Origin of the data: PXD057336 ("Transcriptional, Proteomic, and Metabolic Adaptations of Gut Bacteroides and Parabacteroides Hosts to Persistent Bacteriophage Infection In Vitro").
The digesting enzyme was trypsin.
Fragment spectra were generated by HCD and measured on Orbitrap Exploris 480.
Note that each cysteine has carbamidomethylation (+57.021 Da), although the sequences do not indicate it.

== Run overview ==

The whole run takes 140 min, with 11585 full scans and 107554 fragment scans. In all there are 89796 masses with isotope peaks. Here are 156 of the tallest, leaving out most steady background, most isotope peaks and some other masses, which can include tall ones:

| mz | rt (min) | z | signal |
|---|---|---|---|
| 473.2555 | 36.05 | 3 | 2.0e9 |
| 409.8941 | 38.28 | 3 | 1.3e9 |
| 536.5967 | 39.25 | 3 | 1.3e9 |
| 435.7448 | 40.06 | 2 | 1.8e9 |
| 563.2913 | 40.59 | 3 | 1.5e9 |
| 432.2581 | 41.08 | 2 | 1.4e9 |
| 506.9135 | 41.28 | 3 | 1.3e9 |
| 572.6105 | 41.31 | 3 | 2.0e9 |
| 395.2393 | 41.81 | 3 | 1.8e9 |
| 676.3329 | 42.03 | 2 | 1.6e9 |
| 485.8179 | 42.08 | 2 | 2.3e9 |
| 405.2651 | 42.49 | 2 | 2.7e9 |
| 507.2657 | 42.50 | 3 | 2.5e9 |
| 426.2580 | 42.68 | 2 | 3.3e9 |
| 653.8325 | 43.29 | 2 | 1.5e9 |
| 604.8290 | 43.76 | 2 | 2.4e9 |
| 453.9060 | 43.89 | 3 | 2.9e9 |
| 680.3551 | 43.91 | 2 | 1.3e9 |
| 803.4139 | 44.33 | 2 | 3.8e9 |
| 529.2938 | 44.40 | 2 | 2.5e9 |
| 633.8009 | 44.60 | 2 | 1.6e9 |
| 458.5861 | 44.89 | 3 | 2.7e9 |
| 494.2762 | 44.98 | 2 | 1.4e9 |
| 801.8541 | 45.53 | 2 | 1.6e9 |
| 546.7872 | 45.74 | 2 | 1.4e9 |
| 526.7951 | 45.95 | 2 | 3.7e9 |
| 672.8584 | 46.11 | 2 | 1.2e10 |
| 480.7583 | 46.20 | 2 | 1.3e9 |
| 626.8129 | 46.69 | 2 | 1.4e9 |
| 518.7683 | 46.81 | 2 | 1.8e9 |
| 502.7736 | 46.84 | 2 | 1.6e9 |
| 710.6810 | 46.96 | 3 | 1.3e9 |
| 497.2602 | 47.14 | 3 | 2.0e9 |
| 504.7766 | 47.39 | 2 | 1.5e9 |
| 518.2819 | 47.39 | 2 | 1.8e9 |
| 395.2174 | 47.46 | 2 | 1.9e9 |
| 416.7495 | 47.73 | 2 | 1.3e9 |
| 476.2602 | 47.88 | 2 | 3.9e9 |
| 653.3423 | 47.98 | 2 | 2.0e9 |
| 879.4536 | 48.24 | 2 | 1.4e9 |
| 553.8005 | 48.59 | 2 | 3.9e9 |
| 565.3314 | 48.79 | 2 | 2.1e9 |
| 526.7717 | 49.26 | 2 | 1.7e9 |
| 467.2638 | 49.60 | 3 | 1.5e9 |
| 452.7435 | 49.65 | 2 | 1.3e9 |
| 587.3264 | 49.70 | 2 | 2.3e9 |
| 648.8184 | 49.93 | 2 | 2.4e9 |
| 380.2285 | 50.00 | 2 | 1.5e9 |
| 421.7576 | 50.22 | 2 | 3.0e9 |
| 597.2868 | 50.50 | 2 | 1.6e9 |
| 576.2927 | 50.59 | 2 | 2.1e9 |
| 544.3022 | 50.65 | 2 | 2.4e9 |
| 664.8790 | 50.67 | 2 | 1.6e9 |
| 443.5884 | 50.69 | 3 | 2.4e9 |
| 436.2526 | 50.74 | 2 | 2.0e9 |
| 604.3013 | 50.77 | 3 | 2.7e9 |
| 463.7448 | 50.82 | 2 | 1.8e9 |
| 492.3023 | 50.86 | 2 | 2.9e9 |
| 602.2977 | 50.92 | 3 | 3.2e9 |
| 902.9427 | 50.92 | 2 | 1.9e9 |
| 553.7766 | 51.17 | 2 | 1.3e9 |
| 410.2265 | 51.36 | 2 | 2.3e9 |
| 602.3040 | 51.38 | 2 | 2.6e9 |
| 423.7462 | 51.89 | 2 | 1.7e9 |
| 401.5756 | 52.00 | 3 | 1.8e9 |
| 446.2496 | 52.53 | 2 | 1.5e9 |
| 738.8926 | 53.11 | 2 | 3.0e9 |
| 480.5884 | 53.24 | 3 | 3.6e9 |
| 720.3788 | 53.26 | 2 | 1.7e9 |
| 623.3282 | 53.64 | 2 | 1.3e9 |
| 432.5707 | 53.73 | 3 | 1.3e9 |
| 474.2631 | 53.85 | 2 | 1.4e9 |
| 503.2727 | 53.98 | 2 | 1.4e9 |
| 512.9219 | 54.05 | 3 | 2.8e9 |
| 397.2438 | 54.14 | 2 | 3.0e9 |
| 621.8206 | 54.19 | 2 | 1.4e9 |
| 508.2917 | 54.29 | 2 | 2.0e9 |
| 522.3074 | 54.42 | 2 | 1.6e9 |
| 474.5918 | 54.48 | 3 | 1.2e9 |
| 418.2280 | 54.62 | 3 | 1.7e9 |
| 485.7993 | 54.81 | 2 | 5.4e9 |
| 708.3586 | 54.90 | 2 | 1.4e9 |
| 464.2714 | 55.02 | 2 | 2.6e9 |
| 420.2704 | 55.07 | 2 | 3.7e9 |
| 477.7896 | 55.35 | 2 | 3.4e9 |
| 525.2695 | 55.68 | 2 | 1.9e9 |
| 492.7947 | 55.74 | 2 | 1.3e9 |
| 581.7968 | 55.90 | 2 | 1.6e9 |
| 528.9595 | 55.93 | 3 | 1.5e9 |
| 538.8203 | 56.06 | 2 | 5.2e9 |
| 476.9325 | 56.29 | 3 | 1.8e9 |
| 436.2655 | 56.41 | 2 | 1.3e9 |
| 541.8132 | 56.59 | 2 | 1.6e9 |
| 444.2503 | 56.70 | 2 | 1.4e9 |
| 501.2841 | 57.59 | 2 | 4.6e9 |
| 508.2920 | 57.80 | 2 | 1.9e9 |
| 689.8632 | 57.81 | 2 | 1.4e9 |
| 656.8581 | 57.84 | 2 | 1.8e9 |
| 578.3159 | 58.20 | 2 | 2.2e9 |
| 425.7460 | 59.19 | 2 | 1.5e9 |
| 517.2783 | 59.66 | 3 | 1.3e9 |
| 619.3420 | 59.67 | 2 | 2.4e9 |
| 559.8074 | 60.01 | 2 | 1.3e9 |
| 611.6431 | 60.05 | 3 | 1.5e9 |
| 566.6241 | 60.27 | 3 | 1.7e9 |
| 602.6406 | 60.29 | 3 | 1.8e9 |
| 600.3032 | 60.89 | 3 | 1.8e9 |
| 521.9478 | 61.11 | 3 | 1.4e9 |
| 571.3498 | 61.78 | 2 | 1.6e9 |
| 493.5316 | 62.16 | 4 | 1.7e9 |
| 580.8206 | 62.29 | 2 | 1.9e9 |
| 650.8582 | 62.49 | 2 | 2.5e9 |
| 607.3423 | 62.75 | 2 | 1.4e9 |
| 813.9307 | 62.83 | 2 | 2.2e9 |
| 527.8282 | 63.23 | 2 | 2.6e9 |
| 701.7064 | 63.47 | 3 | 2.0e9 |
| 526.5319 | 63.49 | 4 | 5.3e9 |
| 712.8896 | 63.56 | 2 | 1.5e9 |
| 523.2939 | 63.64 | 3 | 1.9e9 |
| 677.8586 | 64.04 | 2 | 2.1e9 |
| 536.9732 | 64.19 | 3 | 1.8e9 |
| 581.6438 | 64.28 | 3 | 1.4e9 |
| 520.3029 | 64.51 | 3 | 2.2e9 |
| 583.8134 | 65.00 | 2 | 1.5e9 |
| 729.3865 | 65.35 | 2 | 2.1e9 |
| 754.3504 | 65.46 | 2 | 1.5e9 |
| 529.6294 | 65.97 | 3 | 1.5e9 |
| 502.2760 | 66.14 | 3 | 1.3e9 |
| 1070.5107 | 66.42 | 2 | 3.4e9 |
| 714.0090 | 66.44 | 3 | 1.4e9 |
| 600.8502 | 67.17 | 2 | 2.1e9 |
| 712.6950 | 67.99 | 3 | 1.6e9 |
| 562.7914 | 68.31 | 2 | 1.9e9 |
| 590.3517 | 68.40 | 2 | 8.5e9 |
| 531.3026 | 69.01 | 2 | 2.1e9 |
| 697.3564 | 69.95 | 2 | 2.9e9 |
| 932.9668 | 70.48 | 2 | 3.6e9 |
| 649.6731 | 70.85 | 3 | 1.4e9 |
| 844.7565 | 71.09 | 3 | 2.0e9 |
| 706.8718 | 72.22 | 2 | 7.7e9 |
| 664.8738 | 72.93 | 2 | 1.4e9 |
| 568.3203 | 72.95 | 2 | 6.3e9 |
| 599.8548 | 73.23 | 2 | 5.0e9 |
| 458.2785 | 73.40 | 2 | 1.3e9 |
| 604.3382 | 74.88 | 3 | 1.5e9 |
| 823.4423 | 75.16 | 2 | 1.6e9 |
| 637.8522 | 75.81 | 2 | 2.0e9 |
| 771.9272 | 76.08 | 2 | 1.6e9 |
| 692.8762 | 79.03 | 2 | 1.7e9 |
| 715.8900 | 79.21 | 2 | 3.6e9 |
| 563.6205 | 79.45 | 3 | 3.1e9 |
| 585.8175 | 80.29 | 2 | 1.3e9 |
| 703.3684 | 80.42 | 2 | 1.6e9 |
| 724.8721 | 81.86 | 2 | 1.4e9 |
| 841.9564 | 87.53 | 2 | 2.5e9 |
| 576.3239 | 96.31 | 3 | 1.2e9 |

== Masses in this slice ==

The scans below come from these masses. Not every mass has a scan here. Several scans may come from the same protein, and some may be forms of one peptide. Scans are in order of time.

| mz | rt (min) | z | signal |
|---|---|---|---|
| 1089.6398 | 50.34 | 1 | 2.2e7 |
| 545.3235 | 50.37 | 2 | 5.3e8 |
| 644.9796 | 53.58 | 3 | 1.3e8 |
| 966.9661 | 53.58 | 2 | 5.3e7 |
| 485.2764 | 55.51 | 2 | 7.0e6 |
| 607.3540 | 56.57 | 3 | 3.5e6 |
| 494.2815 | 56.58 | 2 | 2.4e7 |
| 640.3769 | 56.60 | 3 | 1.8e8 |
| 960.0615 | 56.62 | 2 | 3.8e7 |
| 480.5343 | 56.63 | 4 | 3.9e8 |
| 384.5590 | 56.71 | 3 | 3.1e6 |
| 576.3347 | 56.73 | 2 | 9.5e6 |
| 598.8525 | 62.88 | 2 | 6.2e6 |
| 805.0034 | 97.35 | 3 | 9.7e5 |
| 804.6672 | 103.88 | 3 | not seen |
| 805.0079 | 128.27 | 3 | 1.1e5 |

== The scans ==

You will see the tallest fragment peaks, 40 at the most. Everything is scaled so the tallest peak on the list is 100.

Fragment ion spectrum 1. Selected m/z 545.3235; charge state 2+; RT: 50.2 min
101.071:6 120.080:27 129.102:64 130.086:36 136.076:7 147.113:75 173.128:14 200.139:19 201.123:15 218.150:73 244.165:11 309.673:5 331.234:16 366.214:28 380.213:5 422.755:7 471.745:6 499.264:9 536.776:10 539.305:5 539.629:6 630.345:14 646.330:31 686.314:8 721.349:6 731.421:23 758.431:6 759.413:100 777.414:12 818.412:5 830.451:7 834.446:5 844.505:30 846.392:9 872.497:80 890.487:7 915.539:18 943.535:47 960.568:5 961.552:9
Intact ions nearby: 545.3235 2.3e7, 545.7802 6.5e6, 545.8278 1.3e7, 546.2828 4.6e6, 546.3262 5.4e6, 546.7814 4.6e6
Proposed sequence: LNRDFIIAK, probability 0.99
Fragment ions:
imm F	120.080
y1-H2O	129.102
y1-NH3	130.086
y1	147.113
a2	200.139
y2-NH3	201.123
y2	218.150
y3	331.234
b6++	380.213
y7-H2O++	422.755
b4	499.264
b5	646.330
a6	731.421
b6	759.413
y7-H2O	844.505
b7	872.497
a8	915.539
b8	943.535

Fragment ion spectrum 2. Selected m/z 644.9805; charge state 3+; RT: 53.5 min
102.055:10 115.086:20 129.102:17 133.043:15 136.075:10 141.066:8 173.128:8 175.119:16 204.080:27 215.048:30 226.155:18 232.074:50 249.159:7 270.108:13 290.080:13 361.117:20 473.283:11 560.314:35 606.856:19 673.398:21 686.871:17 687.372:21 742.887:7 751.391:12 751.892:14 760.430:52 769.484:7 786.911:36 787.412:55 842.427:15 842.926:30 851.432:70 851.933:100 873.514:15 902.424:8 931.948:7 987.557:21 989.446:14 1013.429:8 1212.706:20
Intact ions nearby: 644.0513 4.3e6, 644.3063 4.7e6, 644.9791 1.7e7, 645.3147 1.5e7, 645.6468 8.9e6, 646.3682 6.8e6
Proposed sequence: ACEAECPKNISISNIAR, probability 0.99
Fragment ions:
imm E	102.055
imm C(cam)	133.043
y1	175.119
a2	204.080
PK internal	226.155
b2	232.074
CE internal	290.080
b3	361.117
y4	473.283
y5	560.314
y11++	606.856
y6	673.398
y12++	686.871
y12++ 13C	687.372
y13++	751.391
y13++ 13C	751.892
y7	760.430
y14++	786.911
y14++ 13C	787.412
y15-H2O++	842.427
y15-NH3++	842.926
y15++	851.432
y15++ 13C	851.933
y8	873.514
y9	987.557
y11	1212.706

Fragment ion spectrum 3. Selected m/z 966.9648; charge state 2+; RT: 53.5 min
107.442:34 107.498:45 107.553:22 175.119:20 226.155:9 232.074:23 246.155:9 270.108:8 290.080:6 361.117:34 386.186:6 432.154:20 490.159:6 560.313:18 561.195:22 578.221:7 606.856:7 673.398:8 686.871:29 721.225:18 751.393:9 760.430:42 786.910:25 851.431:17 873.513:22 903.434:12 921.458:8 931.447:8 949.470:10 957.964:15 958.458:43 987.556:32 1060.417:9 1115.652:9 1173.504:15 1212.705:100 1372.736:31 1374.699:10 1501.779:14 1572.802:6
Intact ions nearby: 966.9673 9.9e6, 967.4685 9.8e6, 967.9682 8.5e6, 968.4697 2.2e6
Same neutral mass as scan 2, in a different charge state and at about the same time. Shared peaks include that scan's y8, y9, y11, y11++, y12++, y13++, y14++ and y15++.
Proposed sequence: ACEAECPKNISISNIAR, probability 0.99
Fragment ions:
y1	175.119
PK internal	226.155
b2	232.074
y2	246.155
CE internal	290.080
b3	361.117
CPK internal	386.186
b4	432.154
CEAE internal	490.159
y5	560.313
b5	561.195
y11++	606.856
y6	673.398
y12++	686.871
b6	721.225
y13++	751.393
y7	760.430
y14++	786.910
y15++	851.431
y8	873.513
y16++	931.447
precursor-H2O++	957.964
precursor-NH3++	958.458
y9	987.556
b9	1060.417
y10	1115.652
b10	1173.504
y11	1212.705
y12	1372.736
y13	1501.779
y14	1572.802

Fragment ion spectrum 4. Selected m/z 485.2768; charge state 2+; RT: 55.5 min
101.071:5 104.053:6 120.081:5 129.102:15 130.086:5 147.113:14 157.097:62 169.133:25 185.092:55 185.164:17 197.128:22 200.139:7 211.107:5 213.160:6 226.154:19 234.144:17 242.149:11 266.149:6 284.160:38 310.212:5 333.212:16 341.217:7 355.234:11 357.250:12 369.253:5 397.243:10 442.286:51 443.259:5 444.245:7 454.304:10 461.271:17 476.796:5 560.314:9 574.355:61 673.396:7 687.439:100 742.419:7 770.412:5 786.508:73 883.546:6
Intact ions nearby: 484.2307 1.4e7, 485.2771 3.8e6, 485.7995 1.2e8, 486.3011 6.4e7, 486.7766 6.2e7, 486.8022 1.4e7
Proposed sequence: NILRYYK, probability 0.50; NIS(-h2o)ISNIAR, probability 0.05
Different peptides fit this precursor.
Fragment ions, assuming the first:
y1-H2O	129.102
y1-NH3	130.086
y1	147.113
a2	200.139
b2-NH3	211.107
b3	341.217
y5	742.419

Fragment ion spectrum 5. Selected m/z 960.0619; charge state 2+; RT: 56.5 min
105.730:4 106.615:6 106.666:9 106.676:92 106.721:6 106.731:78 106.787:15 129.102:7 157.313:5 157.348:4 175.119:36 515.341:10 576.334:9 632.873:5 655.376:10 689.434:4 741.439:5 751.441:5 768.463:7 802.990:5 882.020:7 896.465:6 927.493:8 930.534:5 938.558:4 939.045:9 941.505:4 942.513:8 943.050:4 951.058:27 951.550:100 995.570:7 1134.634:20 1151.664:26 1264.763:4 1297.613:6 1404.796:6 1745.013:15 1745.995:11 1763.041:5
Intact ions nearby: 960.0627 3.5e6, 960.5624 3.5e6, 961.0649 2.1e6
Proposed sequence: VSQLNLLPQGKPEALRR, probability 0.90
Fragment ions:
y1	175.119
y4	515.341
y10++	576.334
y11++	632.873
b6	655.376
y6	741.439
b7-NH3	751.441
b7	768.463
y14++	802.990
precursor-H2O++	951.058
precursor-NH3++	951.550
y10-NH3	1134.634
y10	1151.664
y11	1264.763
b13	1404.796
b16	1745.013

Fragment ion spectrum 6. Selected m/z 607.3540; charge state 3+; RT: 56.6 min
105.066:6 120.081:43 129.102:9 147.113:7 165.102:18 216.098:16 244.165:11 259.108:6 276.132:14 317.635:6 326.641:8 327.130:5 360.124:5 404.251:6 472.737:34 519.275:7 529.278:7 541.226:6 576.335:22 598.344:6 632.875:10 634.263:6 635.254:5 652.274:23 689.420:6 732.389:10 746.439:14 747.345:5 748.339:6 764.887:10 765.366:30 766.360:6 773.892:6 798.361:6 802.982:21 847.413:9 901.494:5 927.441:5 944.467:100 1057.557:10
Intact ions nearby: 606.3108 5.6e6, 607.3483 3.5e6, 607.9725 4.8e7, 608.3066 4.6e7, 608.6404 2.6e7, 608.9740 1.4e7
Relative to scan 5, the neutral mass is about 99.07 Da lighter. Recurring here: that scan's y10++, y11++ and y14++.
Proposed sequence: SQLNLLPQGKPEALRR, probability 0.90
Fragment ions:
b2	216.098
y10++	576.335
y11++	632.875
y12++	689.420
y13++	746.439
y14++	802.982

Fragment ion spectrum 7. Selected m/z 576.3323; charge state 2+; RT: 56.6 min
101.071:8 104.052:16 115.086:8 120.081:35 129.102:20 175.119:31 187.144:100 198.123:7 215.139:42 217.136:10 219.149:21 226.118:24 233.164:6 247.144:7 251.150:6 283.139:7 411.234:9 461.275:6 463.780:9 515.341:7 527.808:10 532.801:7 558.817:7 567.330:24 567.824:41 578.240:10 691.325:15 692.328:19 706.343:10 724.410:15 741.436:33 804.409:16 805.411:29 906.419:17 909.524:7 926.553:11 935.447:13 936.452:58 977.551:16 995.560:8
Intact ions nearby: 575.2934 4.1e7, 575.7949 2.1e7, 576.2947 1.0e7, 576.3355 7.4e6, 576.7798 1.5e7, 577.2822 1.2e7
Relative to scan 5, the neutral mass is about 767.46 Da lighter. Recurring here: scan 5's y1, y4 and y6. Moved by the same mass: scan 5's b16 to 977.551 (b9 here).
Proposed sequence: PQGKPEALRR, probability 0.99
Fragment ions:
imm Q	101.071
y1	175.119
a2	198.123
b2	226.118
b3	283.139
b4	411.234
y8++	463.780
y4	515.341
y9++	527.808
precursor-H2O++	567.330
precursor-NH3++	567.824
y6-NH3	724.410
y6	741.436
y8-NH3	909.524
y8	926.553
b9	977.551

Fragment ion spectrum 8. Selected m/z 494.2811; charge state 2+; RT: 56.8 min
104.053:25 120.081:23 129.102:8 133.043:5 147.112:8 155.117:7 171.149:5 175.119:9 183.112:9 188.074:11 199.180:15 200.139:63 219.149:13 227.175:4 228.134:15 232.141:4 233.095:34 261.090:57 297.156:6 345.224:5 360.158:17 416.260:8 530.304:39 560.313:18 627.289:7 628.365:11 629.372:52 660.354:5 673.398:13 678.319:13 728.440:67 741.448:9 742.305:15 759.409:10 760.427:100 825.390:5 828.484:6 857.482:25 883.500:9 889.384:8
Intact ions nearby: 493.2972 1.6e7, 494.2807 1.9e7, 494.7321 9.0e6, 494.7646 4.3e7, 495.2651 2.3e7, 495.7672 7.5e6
Against scan 3, the neutral mass is about 945.37 Da lighter. Shared peaks include that scan's y1, y5, y6 and y7. Moved by the same mass: scan 3's b10 to 228.134 (b2 here).
Proposed sequence: NISISNIAR, probability 0.99
Fragment ions:
y1	175.119
a2	200.139
b2	228.134
b3-H2O	297.156
y5	560.313
y6	673.398
y7	760.427
Probably mixed in: MEVVNALGR/2 at m/z 494.76, with y2 232.141, b2 261.090, y3 345.224, b3 360.158, y4 416.260, y5 530.304, y6 629.372, y7 728.440, y8 857.482

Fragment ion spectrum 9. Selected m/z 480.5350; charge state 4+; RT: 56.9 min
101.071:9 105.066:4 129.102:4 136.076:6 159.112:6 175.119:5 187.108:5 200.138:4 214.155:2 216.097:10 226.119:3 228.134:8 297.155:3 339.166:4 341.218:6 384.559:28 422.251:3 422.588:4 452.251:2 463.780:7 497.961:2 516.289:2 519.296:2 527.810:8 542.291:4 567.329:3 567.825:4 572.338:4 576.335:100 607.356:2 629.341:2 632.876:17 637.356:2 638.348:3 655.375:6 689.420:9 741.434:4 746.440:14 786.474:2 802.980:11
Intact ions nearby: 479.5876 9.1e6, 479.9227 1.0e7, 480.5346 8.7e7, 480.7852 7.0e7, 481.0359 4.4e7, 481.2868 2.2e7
The same neutral mass as scan 5, in a different charge state and at about the same time. The peaks in common include scan 5's b6, y1, y6, y10++, y11++ and y14++.
Proposed sequence: VSQLNLLPQGKPEALRR, probability 0.99
Fragment ions:
imm Q	101.071
a2	159.112
y1	175.119
b2	187.108
LN-CO internal	200.138
SQ internal	216.097
PQ internal	226.119
LN internal	228.134
b3-H2O	297.155
LNL internal	341.218
y10+++	384.559
y11+++	422.251
y11+++ 13C	422.588
y8++	463.780
y13+++	497.961
y9-NH3++	519.296
y9++	527.810
b5	542.291
y10-H2O++	567.329
y10-NH3++	567.825
y10++	576.335
y16+++	607.356
y11++	632.876
b6-NH3	638.348
b6	655.375
y12++	689.420
y6	741.434
y13++	746.440
y14++	802.980

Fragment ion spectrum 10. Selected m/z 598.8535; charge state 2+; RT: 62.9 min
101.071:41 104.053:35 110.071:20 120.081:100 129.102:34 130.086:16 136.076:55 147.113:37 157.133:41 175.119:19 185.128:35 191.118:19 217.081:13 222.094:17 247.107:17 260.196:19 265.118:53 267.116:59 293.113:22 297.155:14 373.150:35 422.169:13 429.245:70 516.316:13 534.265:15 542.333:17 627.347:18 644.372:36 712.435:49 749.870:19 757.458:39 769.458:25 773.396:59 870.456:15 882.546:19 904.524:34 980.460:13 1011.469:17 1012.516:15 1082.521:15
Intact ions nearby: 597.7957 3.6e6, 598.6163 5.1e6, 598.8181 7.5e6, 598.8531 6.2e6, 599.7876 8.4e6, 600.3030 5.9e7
Proposed sequence: VSQLNLLPQGK, probability 0.99
Fragment ions:
imm Q	101.071
y1-H2O	129.102
y1-NH3	130.086
y1	147.113
b3-H2O	297.155
y4	429.245
y5	542.333
y7	769.458
y8	882.546

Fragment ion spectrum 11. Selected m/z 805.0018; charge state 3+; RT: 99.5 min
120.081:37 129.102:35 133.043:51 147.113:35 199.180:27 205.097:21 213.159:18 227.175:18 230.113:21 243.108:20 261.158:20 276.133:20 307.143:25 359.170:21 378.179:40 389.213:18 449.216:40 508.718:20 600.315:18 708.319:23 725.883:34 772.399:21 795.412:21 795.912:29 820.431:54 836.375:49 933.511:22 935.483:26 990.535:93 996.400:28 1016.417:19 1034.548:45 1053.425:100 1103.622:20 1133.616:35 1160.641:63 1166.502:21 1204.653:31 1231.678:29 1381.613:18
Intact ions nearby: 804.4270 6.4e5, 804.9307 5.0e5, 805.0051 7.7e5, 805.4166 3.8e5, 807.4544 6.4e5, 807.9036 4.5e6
Proposed sequence: QIADEAMDAAACIGCGACVAACK, probability 0.90
Fragment ions:
y1-H2O	129.102
imm C(cam)	133.043
y1	147.113
y2	307.143
y3	378.179
y4	449.216
y6	708.319
y8	836.375
y9	996.400
y10	1053.425
y11	1166.502
Probably mixed in: FGATAGLGLGFNLNQK/2 at m/z 804.43, with b2 205.097, b3 276.133, y3 389.213, y7 820.431, y8 933.511, y9 990.535, y10 1103.622, y11 1160.641, y12 1231.678

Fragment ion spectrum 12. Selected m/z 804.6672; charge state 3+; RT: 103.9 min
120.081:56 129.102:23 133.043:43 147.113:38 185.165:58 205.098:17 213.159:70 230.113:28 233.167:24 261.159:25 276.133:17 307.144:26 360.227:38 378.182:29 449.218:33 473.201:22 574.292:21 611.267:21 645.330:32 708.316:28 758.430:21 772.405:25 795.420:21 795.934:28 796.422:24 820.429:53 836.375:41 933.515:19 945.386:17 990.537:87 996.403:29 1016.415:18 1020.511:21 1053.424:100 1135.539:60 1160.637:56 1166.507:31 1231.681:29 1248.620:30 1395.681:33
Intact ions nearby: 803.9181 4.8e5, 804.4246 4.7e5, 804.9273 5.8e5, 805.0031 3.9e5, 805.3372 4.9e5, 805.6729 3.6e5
Relative to scan 11, the neutral mass is about 1.00 Da lighter. The peaks in common include that scan's y2, y3, y4, y6, y8, y9, y10 and y11.
Proposed sequence: (pyro)-QIADEAM(ox)DAAACIGCGACVAACK, probability 0.90
Fragment ions:
y1-H2O	129.102
imm C(cam)	133.043
y1	147.113
y2	307.144
y3	378.182
y4	449.218
b6	611.267
y6	708.316
y8	836.375
y9	996.403
y10	1053.424
y11	1166.507
Probably mixed in: FGATAGLGLGFNLNQK/2 at m/z 804.43, with b2 205.098, b3 276.133, y7 820.429, y8 933.515, y9 990.537, y11 1160.637, y12 1231.681

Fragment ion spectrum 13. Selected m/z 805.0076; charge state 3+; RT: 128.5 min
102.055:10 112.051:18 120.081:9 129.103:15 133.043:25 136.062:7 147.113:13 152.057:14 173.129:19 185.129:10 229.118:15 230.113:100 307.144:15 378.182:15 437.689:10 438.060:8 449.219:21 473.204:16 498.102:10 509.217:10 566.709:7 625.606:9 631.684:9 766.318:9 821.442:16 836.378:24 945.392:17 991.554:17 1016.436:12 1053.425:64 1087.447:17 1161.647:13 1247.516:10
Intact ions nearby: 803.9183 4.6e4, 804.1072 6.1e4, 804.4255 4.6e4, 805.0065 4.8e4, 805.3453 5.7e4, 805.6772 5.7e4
Same precursor as scan 11, but 29 min later. Shared peaks include that scan's y1, y2, y3, y4, y8 and y10.
Proposed sequence: QIADEAMDAAACIGCGACVAACK, probability 0.90
Fragment ions:
imm E	102.055
y1-H2O	129.103
imm C(cam)	133.043
y1	147.113
y2	307.144
y3	378.182
y4	449.219
y8	836.378
b9	945.392
b10	1016.436
y10	1053.425
b12	1247.516

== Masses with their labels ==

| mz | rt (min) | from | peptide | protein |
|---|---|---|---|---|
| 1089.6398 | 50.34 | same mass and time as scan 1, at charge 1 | LNRDFIIAK | Succinate dehydrogenase/fumarate reductase iron-sulfur subunit (A0A3E4I9B3) |
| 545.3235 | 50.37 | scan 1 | LNRDFIIAK | Succinate dehydrogenase/fumarate reductase iron-sulfur subunit (A0A3E4I9B3) |
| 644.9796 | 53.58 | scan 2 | ACEAECPKNISISNIAR | Succinate dehydrogenase/fumarate reductase iron-sulfur subunit (A0A3E4I9B3) |
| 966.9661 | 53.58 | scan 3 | ACEAECPKNISISNIAR | Succinate dehydrogenase/fumarate reductase iron-sulfur subunit (A0A3E4I9B3) |
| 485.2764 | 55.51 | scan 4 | NILRYYK (uncertain) | - |
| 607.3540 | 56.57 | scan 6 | SQLNLLPQGKPEALRR | Succinate dehydrogenase/fumarate reductase iron-sulfur subunit (A0A3E4I9B3) |
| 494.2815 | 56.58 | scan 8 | NISISNIAR | Succinate dehydrogenase/fumarate reductase iron-sulfur subunit (A0A3E4I9B3) |
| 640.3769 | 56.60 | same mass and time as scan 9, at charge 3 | VSQLNLLPQGKPEALRR | Succinate dehydrogenase/fumarate reductase iron-sulfur subunit (A0A3E4I9B3) |
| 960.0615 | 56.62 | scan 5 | VSQLNLLPQGKPEALRR | Succinate dehydrogenase/fumarate reductase iron-sulfur subunit (A0A3E4I9B3) |
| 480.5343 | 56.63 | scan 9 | VSQLNLLPQGKPEALRR | Succinate dehydrogenase/fumarate reductase iron-sulfur subunit (A0A3E4I9B3) |
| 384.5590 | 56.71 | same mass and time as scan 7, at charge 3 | PQGKPEALRR | Succinate dehydrogenase/fumarate reductase iron-sulfur subunit (A0A3E4I9B3) |
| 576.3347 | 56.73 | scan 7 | PQGKPEALRR | Succinate dehydrogenase/fumarate reductase iron-sulfur subunit (A0A3E4I9B3) |
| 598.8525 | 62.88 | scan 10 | VSQLNLLPQGK | Succinate dehydrogenase/fumarate reductase iron-sulfur subunit (A0A3E4I9B3) |
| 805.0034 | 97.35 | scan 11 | QIADEAMDAAACIGCGACVAACK | Succinate dehydrogenase/fumarate reductase iron-sulfur subunit (A0A3E4I9B3) |
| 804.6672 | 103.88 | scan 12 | (pyro)-QIADEAM(ox)DAAACIGCGACVAACK | Succinate dehydrogenase/fumarate reductase iron-sulfur subunit (A0A3E4I9B3) |
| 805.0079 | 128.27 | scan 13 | QIADEAMDAAACIGCGACVAACK | Succinate dehydrogenase/fumarate reductase iron-sulfur subunit (A0A3E4I9B3) |

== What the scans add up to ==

- Scans 1, 2, 3, 5, 6, 7, 8, 9, 10, 11, 12 and 13: 8 peptides of Succinate dehydrogenase/fumarate reductase iron-sulfur subunit (DW712_13520, A0A3E4I9B3, Bacteroides intestinalis). These scans cover residues 152-174, 186-202 and 223-248 of its 251 residues.